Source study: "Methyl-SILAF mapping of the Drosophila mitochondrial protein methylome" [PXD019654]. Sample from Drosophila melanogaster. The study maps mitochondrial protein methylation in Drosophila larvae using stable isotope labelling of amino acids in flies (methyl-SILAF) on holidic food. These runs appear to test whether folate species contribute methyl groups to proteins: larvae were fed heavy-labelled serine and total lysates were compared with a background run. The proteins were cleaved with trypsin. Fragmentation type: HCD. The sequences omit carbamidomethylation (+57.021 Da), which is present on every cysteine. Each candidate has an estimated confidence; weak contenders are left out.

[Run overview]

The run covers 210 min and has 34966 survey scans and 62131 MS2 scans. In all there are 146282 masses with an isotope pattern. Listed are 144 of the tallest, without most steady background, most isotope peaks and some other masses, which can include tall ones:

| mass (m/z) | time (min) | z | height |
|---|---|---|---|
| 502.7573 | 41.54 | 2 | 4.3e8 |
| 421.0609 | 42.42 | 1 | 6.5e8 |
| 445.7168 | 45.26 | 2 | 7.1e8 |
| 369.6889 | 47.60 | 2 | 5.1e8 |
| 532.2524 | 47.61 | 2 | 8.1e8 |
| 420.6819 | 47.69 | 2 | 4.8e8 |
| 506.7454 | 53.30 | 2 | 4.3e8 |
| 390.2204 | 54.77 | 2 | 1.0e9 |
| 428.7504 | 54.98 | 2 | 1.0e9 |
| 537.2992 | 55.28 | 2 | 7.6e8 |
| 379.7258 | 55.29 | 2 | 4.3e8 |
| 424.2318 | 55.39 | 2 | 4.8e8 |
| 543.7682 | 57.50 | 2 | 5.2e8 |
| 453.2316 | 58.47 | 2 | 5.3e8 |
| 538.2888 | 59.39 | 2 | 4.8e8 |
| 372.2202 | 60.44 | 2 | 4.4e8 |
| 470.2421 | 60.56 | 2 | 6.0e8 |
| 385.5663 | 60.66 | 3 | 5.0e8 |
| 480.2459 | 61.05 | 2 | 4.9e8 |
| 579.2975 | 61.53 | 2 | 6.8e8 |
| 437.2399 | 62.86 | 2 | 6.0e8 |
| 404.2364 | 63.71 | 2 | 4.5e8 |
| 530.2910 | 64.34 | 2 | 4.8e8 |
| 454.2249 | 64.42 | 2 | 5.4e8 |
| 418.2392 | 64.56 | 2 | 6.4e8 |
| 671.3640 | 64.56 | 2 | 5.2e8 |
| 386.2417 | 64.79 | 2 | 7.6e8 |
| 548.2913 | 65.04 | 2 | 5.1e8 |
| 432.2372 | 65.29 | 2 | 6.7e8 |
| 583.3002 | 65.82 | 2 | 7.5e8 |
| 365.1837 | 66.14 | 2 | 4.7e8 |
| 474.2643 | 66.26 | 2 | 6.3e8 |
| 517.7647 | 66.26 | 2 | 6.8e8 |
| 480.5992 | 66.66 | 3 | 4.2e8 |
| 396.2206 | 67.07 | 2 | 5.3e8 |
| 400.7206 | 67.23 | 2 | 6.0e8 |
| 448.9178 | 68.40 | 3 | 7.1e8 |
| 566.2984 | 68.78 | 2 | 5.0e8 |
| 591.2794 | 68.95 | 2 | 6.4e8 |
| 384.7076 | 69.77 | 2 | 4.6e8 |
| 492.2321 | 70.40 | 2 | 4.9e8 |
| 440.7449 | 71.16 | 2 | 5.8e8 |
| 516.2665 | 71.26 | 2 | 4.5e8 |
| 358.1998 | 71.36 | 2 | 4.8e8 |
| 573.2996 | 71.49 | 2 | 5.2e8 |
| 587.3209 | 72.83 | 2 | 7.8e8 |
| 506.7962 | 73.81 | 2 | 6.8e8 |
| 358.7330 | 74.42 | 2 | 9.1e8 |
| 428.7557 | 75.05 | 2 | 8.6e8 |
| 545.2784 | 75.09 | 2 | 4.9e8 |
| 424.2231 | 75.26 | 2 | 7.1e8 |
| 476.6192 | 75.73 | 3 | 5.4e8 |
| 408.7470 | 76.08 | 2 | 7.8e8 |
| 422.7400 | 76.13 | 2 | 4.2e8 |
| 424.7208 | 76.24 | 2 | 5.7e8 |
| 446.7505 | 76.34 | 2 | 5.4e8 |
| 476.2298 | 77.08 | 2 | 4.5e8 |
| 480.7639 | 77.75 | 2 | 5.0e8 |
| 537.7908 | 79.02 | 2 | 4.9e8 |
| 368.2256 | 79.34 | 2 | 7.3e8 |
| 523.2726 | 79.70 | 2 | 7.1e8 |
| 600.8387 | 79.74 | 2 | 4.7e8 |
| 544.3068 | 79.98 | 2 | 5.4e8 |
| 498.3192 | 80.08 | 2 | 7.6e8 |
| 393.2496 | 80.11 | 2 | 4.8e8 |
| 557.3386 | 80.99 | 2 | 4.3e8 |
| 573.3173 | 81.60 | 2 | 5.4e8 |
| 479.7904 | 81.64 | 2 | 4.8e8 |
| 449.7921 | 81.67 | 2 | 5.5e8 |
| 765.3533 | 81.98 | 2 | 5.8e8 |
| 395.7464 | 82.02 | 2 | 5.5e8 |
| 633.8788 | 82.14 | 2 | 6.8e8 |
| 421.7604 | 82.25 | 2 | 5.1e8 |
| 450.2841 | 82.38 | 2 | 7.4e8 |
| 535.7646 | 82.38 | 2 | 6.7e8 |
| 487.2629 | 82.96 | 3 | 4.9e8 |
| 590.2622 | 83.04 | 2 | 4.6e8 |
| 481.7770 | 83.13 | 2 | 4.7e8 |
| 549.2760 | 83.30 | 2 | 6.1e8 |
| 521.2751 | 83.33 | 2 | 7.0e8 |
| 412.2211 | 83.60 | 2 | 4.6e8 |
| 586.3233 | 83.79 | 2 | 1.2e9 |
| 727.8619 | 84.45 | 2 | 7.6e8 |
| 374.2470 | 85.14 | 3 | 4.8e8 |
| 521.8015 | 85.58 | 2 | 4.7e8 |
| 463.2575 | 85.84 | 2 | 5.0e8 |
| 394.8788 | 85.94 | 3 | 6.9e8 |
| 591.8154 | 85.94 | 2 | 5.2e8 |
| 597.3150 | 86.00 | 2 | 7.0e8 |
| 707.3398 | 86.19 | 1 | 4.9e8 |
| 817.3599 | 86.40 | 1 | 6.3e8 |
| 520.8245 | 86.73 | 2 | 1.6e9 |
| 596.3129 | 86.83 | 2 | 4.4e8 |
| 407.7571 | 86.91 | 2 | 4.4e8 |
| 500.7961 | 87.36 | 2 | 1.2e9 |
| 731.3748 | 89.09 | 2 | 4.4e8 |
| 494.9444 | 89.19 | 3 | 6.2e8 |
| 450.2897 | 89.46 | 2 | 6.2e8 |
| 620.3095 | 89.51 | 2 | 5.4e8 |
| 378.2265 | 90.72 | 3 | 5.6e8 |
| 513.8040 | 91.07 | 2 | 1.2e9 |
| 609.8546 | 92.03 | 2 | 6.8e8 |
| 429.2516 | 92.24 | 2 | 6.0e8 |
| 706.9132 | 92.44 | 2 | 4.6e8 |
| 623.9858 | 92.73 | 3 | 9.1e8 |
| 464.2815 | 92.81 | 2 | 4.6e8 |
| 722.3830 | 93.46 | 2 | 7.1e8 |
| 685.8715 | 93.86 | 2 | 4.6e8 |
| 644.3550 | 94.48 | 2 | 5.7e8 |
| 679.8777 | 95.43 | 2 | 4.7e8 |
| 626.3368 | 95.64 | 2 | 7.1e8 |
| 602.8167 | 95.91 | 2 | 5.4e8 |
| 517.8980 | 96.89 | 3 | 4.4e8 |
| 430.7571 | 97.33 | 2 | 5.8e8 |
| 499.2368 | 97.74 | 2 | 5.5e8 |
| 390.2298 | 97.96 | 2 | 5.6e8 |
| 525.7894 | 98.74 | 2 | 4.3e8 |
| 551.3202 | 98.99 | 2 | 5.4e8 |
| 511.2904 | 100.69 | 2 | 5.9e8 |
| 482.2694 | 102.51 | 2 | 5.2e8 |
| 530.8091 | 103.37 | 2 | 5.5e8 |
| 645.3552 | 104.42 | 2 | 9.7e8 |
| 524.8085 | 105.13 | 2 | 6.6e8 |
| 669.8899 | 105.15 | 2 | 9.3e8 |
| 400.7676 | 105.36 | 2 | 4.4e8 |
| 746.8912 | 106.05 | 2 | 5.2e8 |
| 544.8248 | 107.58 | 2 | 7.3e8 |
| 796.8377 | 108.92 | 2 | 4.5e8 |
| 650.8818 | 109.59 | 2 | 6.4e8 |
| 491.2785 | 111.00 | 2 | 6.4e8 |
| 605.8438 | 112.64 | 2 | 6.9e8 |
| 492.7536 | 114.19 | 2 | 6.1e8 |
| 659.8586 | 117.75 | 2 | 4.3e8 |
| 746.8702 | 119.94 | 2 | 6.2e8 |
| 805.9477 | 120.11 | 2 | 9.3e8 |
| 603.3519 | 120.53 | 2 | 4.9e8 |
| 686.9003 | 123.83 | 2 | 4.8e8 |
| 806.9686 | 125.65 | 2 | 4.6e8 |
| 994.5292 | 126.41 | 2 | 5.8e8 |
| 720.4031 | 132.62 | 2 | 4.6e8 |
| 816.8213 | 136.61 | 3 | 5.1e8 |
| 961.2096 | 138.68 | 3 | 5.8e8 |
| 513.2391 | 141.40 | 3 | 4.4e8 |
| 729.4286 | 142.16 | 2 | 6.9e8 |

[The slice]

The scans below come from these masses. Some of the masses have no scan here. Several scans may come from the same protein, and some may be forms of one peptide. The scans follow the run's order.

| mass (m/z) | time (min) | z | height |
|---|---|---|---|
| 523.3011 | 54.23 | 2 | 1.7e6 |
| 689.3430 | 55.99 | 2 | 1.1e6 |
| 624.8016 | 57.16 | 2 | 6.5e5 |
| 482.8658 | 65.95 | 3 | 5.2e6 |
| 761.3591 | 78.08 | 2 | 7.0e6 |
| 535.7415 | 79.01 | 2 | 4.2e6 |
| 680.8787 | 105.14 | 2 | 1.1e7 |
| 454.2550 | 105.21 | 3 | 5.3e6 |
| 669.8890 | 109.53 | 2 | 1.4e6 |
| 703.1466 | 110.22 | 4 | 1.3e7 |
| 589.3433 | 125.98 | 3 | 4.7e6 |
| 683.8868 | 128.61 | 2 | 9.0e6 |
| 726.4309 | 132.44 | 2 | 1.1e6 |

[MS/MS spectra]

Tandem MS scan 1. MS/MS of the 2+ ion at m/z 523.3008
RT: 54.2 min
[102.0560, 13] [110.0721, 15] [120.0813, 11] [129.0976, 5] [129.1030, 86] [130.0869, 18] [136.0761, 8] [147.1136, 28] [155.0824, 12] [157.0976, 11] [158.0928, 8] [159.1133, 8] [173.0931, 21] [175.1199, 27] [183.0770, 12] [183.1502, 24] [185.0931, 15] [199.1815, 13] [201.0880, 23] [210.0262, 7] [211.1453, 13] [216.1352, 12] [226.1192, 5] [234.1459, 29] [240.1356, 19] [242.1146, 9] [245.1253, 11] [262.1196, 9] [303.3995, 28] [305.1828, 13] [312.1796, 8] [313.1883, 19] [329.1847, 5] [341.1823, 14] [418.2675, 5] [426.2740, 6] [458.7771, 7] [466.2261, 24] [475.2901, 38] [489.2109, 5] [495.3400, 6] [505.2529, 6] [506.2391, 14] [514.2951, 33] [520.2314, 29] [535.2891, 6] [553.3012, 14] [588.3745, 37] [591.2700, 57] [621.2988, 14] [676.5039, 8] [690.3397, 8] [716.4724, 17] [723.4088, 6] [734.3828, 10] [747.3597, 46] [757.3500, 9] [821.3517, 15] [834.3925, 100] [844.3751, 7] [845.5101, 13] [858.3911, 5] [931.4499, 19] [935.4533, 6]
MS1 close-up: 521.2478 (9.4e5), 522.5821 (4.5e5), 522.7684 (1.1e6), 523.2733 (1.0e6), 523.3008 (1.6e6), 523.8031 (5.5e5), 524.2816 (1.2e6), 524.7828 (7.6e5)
Identified fragments:
147.1136 y1
234.1459 y2
305.1828 y3
418.2675 y4
475.2901 y5
588.3745 y6
716.4724 y7
845.5101 y8
458.7771 y9 2+
201.0880 b2
129.1030 y1-H2O
130.0869 y1-NH3
216.1352 y2-H2O
183.0770 b2-H2O
553.3012 b5-H2O
723.4088 b7-H2O
102.0560 a1
173.0931 a2
514.2951 precursor-H2O 2+
329.1847 int(AEK)
Call: EAEKLGLASK, 0.99
From: Probable enoyl-CoA hydratase, mitochondrial (Echs1, Q7JR58)

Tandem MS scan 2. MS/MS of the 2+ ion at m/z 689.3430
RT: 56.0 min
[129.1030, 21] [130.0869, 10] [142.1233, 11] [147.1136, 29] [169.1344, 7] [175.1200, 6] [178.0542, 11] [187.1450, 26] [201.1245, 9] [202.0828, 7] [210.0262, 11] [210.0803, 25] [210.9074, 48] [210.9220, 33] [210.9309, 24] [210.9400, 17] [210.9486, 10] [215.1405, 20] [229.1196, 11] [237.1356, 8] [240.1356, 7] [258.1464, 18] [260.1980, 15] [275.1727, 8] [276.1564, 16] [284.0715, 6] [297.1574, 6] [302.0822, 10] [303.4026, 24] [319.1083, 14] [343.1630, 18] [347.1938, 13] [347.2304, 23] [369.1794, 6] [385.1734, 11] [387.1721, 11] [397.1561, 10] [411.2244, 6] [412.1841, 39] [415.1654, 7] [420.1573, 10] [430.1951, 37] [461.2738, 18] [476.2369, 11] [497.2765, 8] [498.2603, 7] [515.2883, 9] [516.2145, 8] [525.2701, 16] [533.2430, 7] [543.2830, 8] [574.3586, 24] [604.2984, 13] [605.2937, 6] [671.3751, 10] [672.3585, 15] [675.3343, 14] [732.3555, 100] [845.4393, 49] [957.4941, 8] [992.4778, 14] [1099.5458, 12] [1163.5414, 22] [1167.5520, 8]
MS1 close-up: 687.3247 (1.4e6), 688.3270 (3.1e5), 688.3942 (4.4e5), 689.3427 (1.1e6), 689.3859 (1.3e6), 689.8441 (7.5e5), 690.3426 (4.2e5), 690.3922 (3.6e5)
Identified fragments:
147.1136 y1
276.1564 y2
347.1938 y3
476.2369 y4
604.2984 y5
675.3343 y6
732.3555 y7
845.4393 y8
992.4778 y9
1163.5414 y11
215.1405 b2
533.2430 b5
129.1030 y1-H2O
130.0869 y1-NH3
258.1464 y2-H2O
1099.5458 y11-CH4SO
369.1794 b4-NH3
516.2145 b5-NH3
187.1450 a2
319.1083 int(GNM(ox))
420.1573 int(TGNM(ox))
Call: LTGNM(ox)IGAQEAEK, 0.99
From: Probable enoyl-CoA hydratase, mitochondrial (Echs1, Q7JR58)

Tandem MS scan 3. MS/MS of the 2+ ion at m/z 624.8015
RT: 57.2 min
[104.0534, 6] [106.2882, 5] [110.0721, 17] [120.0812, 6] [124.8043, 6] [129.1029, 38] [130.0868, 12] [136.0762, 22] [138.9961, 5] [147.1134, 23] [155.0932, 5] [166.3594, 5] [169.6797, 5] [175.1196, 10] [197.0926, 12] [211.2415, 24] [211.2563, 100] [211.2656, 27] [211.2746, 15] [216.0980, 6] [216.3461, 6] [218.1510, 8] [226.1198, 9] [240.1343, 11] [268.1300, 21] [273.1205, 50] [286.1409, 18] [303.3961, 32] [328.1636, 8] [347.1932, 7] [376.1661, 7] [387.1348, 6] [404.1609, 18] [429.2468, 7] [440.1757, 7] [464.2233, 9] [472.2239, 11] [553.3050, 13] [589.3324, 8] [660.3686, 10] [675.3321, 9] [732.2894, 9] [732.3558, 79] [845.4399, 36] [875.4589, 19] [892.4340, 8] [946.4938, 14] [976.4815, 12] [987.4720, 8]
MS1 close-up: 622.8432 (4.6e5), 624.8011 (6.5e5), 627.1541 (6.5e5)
Relative to scan 2, the neutral mass is about 129.08 Da lighter. The peaks in common include scan 2's y1, y3, y6, y7 and y8. Moved by the same mass: that scan's b5 to 404.1609 (b4 here).
Identified fragments:
147.1134 y1
347.1932 y3
675.3321 y6
732.3558 y7
845.4399 y8
976.4815 y9
273.1205 b3
404.1609 b4
129.1029 y1-H2O
130.0868 y1-NH3
387.1348 b4-NH3
376.1661 a4
104.0534 immonium M
Call: TGNMIGAQEAEK, 0.99
From: Probable enoyl-CoA hydratase, mitochondrial (Echs1, Q7JR58)

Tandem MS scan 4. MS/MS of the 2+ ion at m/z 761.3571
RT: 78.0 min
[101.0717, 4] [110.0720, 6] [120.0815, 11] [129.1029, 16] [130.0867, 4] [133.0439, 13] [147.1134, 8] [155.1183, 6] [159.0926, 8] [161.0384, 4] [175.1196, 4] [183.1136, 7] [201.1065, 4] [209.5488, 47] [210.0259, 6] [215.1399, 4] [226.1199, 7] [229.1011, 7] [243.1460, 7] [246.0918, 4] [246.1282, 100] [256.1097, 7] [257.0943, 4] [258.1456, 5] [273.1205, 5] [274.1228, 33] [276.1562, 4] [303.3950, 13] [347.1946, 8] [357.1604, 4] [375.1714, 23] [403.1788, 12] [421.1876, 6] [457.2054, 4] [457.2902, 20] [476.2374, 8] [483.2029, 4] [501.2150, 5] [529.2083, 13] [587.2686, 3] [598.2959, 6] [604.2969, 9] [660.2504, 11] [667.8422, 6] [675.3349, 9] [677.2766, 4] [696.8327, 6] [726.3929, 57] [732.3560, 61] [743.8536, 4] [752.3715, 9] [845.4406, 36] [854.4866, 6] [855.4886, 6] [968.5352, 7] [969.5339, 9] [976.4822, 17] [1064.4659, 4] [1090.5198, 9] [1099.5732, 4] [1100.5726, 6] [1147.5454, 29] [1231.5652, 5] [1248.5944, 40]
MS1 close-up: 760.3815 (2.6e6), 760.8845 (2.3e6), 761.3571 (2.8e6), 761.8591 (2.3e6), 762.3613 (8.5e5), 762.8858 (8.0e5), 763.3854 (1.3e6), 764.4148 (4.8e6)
Relative to scan 3, this peptide measures about 273.11 Da heavier. The peaks in common include scan 3's y1, y3, y6, y7, y8 and y9. Shifted by that mass: scan 3's b4 to 677.2766 (b6 here).
Identified fragments:
147.1134 y1
276.1562 y2
347.1946 y3
476.2374 y4
604.2969 y5
675.3349 y6
732.3560 y7
845.4406 y8
976.4822 y9
1090.5198 y10
1147.5454 y11
1248.5944 y12
274.1228 b2
375.1714 b3
677.2766 b6
129.1029 y1-H2O
130.0867 y1-NH3
258.1456 y2-H2O
587.2686 y5-NH3
1231.5652 y12-NH3
256.1097 b2-H2O
357.1604 b3-H2O
529.2083 b5-NH3
660.2504 b6-NH3
133.0439 a1
246.1282 a2
215.1399 int(LT)
246.0918 int(NM)
273.1205 int(TGN)
101.0717 immonium Q
Call: CLTGNMIGAQEAEK, 0.99
From: Probable enoyl-CoA hydratase, mitochondrial (Echs1, Q7JR58)

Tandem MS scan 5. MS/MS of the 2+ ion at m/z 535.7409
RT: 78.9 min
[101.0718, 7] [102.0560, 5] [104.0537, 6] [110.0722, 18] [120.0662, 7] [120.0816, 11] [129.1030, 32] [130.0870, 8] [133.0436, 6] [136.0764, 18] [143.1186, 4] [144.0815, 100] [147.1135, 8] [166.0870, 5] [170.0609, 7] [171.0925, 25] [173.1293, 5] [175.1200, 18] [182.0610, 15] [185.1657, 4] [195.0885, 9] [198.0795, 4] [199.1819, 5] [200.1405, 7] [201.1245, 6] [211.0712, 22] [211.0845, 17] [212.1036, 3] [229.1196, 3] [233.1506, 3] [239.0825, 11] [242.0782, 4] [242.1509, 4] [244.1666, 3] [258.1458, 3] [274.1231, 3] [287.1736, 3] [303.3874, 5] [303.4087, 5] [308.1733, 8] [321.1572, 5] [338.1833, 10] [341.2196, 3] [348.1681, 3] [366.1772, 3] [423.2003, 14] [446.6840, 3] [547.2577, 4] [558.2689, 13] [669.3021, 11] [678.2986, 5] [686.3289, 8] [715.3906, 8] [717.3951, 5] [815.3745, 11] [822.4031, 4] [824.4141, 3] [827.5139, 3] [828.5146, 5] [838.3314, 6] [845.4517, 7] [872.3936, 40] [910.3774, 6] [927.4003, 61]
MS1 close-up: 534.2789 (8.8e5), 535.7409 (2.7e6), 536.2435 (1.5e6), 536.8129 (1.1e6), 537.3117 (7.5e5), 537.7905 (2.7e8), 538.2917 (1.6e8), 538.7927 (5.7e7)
Identified fragments:
120.0662 y1
233.1506 y2
287.1736 b3
547.2577 b5
678.2986 b6
838.3314 b7
102.0560 y1-H2O
104.0537 immonium M
133.0436 immonium C(cam)
Call: SKAMEMCLT, 0.75; alternatively none of these, 0.25
From: Probable enoyl-CoA hydratase, mitochondrial (Echs1, Q7JR58), if the peptide is right

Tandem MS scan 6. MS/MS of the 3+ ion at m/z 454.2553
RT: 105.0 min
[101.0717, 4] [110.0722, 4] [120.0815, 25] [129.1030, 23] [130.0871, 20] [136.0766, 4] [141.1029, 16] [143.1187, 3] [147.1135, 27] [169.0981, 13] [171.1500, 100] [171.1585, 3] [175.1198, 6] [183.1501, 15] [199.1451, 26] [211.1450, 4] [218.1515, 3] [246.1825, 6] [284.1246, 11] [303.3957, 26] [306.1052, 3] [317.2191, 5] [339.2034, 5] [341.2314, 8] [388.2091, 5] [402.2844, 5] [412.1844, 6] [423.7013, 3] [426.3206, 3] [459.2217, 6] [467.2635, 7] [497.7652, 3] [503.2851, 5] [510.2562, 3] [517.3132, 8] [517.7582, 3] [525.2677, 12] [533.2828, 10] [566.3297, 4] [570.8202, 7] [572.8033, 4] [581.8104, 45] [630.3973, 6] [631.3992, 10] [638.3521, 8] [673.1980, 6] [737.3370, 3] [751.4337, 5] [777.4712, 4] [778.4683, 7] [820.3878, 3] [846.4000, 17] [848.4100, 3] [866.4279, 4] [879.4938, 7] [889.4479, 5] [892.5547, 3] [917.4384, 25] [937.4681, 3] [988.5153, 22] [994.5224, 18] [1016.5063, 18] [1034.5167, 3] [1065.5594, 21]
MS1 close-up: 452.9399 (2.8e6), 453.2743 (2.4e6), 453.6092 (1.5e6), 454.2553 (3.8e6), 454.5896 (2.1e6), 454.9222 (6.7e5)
Identified fragments:
147.1135 y1
246.1825 y2
317.2191 y3
525.2677 y5
638.3521 y6
751.4337 y7
879.4938 y8
994.5224 y9
497.7652 y9 2+
1065.5594 y10
533.2828 y10 2+
581.8104 y11 2+
388.2091 y11 3+
199.1451 b2
129.1030 y1-H2O
130.0871 y1-NH3
572.8033 y11-H2O 2+
171.1500 a2
141.1029 int(PA-CO)
169.0981 int(PA)
284.1246 int(PAD)
412.1844 int(PADQ)
101.0717 immonium Q
Call: VVPADQLLGEAVK + a sodium ion in place of a proton (+21.982 Da) (site open), 0.90
From: Probable enoyl-CoA hydratase, mitochondrial (Echs1, Q7JR58)

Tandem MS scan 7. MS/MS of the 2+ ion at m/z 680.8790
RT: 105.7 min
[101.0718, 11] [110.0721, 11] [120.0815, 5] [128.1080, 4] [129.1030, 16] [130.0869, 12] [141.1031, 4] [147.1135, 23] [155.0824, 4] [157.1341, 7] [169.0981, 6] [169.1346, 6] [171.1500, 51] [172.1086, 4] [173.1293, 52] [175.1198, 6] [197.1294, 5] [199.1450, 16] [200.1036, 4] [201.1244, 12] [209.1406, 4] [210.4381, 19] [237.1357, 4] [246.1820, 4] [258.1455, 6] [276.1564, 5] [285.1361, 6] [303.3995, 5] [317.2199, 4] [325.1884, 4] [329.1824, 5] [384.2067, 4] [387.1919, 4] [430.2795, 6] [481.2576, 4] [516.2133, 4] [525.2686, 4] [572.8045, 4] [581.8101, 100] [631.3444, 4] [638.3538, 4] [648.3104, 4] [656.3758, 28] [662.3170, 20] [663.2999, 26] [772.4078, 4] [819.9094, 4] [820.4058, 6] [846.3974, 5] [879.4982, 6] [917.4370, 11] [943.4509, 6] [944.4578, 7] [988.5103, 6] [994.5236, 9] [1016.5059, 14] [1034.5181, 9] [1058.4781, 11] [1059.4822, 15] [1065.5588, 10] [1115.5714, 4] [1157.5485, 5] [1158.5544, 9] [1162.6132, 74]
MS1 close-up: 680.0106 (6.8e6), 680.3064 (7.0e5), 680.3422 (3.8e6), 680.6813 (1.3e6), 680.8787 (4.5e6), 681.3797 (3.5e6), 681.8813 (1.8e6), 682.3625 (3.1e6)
Same neutral mass as scan 6, in a different charge state. The peaks in common include scan 6's y2, y3, y5, y6, y8, y9, y10 and y11 2+.
Identified fragments:
147.1135 y1
246.1820 y2
317.2199 y3
525.2686 y5
638.3538 y6
879.4982 y8
994.5236 y9
1065.5588 y10
1162.6132 y11
581.8101 y11 2+
631.3444 y12 2+
199.1450 b2
1115.5714 b11
129.1030 y1-H2O
130.0869 y1-NH3
572.8045 y11-H2O 2+
171.1500 a2
141.1031 int(PA-CO)
169.0981 int(PA)
169.1346 int(VP-CO)
197.1294 int(VP)
101.0718 immonium Q
Call: VVPADQLLGEAVK with a sodium ion in place of a proton (+21.982 Da); the site is not settled, 0.90
From: Probable enoyl-CoA hydratase, mitochondrial (Echs1, Q7JR58)

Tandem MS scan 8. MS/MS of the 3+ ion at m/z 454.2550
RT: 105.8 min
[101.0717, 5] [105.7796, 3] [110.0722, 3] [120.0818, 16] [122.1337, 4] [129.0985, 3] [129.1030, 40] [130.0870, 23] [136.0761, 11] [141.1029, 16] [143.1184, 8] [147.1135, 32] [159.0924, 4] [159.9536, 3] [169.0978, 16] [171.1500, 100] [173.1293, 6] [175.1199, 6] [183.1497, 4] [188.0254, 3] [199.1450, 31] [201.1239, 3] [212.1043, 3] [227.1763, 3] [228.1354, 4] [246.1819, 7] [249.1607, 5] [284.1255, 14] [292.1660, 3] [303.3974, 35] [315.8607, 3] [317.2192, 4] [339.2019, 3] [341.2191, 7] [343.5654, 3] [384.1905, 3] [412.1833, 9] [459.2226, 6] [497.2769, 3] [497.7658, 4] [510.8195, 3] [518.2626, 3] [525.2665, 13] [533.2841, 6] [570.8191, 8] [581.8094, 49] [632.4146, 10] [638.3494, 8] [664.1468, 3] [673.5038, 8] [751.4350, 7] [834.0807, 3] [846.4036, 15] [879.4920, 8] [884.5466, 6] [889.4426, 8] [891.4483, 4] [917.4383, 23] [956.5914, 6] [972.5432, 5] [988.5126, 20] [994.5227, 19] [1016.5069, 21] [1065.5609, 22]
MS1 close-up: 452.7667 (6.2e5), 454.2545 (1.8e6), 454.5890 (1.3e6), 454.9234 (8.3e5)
Same neutral mass as scan 7, in a different charge state and at about the same time. The peaks in common include scan 7's y2, y3, y5, y6, y8, y9, y10 and y11 2+.
Identified fragments:
147.1135 y1
246.1819 y2
317.2192 y3
525.2665 y5
638.3494 y6
751.4350 y7
879.4920 y8
994.5227 y9
497.7658 y9 2+
1065.5609 y10
533.2841 y10 2+
581.8094 y11 2+
199.1450 b2
129.1030 y1-H2O
130.0870 y1-NH3
171.1500 a2
141.1029 int(PA-CO)
169.0978 int(PA)
227.1763 int(LL)
284.1255 int(PAD)
412.1833 int(PADQ)
101.0717 immonium Q
Call: VVPADQLLGEAVK, carrying a sodium ion in place of a proton (+21.982 Da) at an undetermined site, 0.90
From: Probable enoyl-CoA hydratase, mitochondrial (Echs1, Q7JR58)

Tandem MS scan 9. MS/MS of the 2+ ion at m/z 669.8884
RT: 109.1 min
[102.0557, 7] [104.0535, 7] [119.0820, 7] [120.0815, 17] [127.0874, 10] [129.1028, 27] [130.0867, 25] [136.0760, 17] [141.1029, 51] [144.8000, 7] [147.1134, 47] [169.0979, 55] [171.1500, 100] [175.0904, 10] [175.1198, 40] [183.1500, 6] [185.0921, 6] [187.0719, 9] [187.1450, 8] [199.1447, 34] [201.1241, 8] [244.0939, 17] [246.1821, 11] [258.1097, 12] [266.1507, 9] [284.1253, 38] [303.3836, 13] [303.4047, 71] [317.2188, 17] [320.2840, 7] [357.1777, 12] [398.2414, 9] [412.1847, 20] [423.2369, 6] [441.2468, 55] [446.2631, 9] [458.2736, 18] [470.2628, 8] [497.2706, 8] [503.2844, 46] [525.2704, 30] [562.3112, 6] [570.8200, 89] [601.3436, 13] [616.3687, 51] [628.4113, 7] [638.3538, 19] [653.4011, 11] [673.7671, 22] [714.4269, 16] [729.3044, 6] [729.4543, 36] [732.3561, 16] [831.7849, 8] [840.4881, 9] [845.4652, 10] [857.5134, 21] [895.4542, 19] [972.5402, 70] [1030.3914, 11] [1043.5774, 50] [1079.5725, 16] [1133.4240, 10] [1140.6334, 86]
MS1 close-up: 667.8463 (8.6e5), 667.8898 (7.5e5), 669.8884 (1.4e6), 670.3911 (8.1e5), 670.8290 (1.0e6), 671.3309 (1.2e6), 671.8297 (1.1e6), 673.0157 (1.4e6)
Relative to scan 8, this peptide measures about 21.98 Da lighter. Recurring here: that scan's b2, y1, y2 and y3. Shifted by that mass: that scan's y5 to 503.2844, y6 to 616.3687, y7 to 729.4543, y8 to 857.5134, y9 to 972.5402.
Identified fragments:
147.1134 y1
246.1821 y2
317.2188 y3
446.2631 y4
503.2844 y5
616.3687 y6
729.4543 y7
857.5134 y8
972.5402 y9
1043.5774 y10
1140.6334 y11
570.8200 y11 2+
199.1447 b2
129.1028 y1-H2O
130.0867 y1-NH3
840.4881 y8-NH3
562.3112 y11-NH3 2+
171.1500 a2
141.1029 int(PA-CO)
169.0979 int(PA)
187.0719 int(AD)
244.0939 int(DQ)
258.1097 int(GEA)
284.1253 int(PAD)
357.1777 int(DQL)
412.1847 int(PADQ)
470.2628 int(DQLL)
525.2704 int(PADQL)
638.3538 int(PADQLL)
102.0557 immonium E
Call: VVPADQLLGEAVK, 0.99
From: Probable enoyl-CoA hydratase, mitochondrial (Echs1, Q7JR58)

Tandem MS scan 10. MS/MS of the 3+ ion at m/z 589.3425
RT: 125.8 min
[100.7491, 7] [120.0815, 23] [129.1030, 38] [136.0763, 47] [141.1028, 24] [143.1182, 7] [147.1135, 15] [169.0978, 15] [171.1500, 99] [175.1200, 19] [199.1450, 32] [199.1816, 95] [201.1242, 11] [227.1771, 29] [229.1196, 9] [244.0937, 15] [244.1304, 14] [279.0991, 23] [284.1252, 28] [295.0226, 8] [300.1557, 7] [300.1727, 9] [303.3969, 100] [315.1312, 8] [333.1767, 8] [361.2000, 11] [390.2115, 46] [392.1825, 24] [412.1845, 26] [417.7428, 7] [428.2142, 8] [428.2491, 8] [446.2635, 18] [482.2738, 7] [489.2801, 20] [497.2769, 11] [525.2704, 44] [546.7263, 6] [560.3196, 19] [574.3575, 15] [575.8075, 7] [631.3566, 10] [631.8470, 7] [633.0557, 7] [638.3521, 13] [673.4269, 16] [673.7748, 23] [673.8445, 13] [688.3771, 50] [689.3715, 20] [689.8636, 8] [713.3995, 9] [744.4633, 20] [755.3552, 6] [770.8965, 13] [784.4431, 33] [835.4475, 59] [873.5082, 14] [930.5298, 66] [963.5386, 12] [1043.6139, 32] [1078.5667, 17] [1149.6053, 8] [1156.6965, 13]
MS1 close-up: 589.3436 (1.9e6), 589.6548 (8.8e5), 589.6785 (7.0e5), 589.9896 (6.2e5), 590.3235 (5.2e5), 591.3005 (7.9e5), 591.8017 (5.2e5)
Relative to scan 9, the neutral mass is about 427.24 Da heavier. Recurring here: that scan's b2 and y1. Shifted by that mass: that scan's y2 to 673.4269 (y6 here), y3 to 744.4633 (y7 here), y4 to 873.5082 (y8 here), y5 to 930.5298 (y9 here), y6 to 1043.6139 (y10 here).
Identified fragments:
147.1135 y1
333.1767 y3
446.2635 y4
574.3575 y5
673.4269 y6
744.4633 y7
873.5082 y8
930.5298 y9
1043.6139 y10
1156.6965 y11
784.4431 y15 2+
199.1450 b2
129.1030 y1-H2O
428.2491 y4-H2O
171.1500 a2
284.1252 int(PAD)
300.1557 int(LGE)
315.1312 int(ADQ)
412.1845 int(PADQ)
428.2142 int(ADQL)
525.2704 int(PADQL)
638.3521 int(PADQLL)
Call: VVPADQLLGEAVKLGEK, 0.99
From: Probable enoyl-CoA hydratase, mitochondrial (Echs1, Q7JR58)
Apparently also in the isolation window: LLYDLADKFGAAVGASR, 3+, precursor 589.66. Ions: y1 175.1200, b2 227.1771, y4 390.2115, y5 489.2801, y6 560.3196, y7 631.3566, y8 688.3771, y9 835.4475, y10 963.5386, y11 1078.5667, y12 1149.6053

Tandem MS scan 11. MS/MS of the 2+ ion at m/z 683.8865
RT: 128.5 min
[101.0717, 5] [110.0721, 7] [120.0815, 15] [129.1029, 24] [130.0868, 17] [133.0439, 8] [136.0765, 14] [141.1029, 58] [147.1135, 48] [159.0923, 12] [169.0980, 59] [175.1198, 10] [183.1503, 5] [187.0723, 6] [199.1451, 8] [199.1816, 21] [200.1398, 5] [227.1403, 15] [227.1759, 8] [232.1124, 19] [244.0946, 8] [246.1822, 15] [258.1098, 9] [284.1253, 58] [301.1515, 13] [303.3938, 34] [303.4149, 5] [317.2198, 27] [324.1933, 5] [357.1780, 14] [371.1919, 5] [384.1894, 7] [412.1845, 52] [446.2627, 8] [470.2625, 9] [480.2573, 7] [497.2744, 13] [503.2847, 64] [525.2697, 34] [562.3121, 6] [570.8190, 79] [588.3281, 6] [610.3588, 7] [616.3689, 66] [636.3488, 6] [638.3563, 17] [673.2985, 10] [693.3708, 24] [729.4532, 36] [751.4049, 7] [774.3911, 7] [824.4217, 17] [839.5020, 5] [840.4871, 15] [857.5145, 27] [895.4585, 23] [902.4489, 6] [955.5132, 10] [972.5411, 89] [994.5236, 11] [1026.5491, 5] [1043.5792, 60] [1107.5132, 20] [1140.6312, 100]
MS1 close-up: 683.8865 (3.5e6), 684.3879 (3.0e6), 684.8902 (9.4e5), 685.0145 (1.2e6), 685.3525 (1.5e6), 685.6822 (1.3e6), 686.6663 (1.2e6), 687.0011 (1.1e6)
Relative to scan 9, the neutral mass is about 28.00 Da heavier. Shared peaks include scan 9's y5, y6, y7, y8, y9, y10, y11 and y11 2+. Moved by the same mass: that scan's b2 to 227.1403.
Identified fragments:
147.1135 y1
246.1822 y2
317.2198 y3
446.2627 y4
503.2847 y5
616.3689 y6
729.4532 y7
857.5145 y8
972.5411 y9
1043.5792 y10
1140.6312 y11
570.8190 y11 2+
227.1403 b2
324.1933 b3
751.4049 b7
129.1029 y1-H2O
130.0868 y1-NH3
839.5020 y8-H2O
840.4871 y8-NH3
955.5132 y9-NH3
1026.5491 y10-NH3
199.1451 a2
141.1029 int(PA-CO)
169.0980 int(PA)
187.0723 int(AD)
199.1816 int(LL-CO)
227.1759 int(LL)
244.0946 int(DQ)
258.1098 int(GEA)
284.1253 int(PAD)
357.1780 int(DQL)
371.1919 int(LGEA)
412.1845 int(PADQ)
470.2625 int(DQLL)
525.2697 int(PADQL)
638.3563 int(PADQLL)
101.0717 immonium Q
Call: (fo)-VVPADQLLGEAVK, 0.85; alternatively none of these, 0.15
From: Probable enoyl-CoA hydratase, mitochondrial (Echs1, Q7JR58)

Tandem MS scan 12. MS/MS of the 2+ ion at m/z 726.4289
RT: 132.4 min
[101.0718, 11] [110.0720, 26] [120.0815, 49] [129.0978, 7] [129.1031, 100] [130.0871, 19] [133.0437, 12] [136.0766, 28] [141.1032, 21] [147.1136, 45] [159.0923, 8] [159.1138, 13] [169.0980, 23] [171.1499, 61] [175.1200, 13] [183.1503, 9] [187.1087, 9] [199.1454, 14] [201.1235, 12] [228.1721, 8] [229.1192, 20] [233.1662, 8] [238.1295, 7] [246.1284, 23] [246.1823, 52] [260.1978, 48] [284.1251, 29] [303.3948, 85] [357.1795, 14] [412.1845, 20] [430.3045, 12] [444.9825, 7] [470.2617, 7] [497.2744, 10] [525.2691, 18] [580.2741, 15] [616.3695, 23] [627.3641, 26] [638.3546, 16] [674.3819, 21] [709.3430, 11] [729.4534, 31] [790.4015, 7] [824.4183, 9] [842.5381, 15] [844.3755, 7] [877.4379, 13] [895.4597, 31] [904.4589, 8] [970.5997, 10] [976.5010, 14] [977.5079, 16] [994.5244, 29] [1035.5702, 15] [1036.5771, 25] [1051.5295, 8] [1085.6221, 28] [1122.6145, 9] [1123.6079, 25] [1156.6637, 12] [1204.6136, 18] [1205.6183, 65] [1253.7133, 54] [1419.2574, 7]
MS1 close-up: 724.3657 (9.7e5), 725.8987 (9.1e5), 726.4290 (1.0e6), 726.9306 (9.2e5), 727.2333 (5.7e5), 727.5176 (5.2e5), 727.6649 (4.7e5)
Compared with scan 9, the neutral mass is about 113.08 Da heavier. Shared peaks include scan 9's b2. Shifted by that mass: that scan's y1 to 260.1978 (y2 here), y3 to 430.3045 (y4 here), y5 to 616.3695 (y6 here), y6 to 729.4534 (y7 here), y7 to 842.5381 (y8 here).
Identified fragments:
260.1978 y2
430.3045 y4
616.3695 y6
729.4534 y7
842.5381 y8
970.5997 y9
1085.6221 y10
1156.6637 y11
1253.7133 y12
627.3641 y12 2+
199.1454 b2
171.1499 a2
284.1251 int(PAD)
357.1795 int(DQL)
412.1845 int(PADQ)
470.2617 int(DQLL)
525.2691 int(PADQL)
638.3546 int(PADQLL)
101.0718 immonium Q
Call: VVPADQLLGEAVKL, 0.99
From: Probable enoyl-CoA hydratase, mitochondrial (Echs1, Q7JR58)

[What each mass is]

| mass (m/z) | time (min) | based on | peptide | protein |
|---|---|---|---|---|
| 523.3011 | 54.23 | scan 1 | EAEKLGLASK | Echs1 |
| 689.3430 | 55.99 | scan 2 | LTGNM(ox)IGAQEAEK | Echs1 |
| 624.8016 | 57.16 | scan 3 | TGNMIGAQEAEK | Echs1 |
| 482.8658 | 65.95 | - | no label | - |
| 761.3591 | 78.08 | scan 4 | CLTGNMIGAQEAEK | Echs1 |
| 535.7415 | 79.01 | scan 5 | SKAMEMCLT (uncertain) | Echs1, if the peptide is right |
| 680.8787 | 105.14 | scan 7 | VVPADQLLGEAVK with a sodium ion in place of a proton (+21.982 Da) (unlocalised) | Echs1 |
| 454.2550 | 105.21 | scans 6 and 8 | VVPADQLLGEAVK and a sodium ion in place of a proton (+21.982 Da), position not fixed by the fragments | Echs1 |
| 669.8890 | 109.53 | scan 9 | VVPADQLLGEAVK | Echs1 |
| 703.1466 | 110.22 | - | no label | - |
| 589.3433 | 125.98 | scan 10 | VVPADQLLGEAVKLGEK | Echs1 |
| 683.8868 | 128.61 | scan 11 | (fo)-VVPADQLLGEAVK | Echs1 |
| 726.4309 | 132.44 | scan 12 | VVPADQLLGEAVKL | Echs1 |

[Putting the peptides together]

- Scans 1, 2, 3, 4, 6, 7, 8, 9, 10, 11 and 12: 7 peptides of Probable enoyl-CoA hydratase, mitochondrial (Echs1, Q7JR58). These scans cover residues 197-233 of its 295 residues. Scan 5 may belong here too.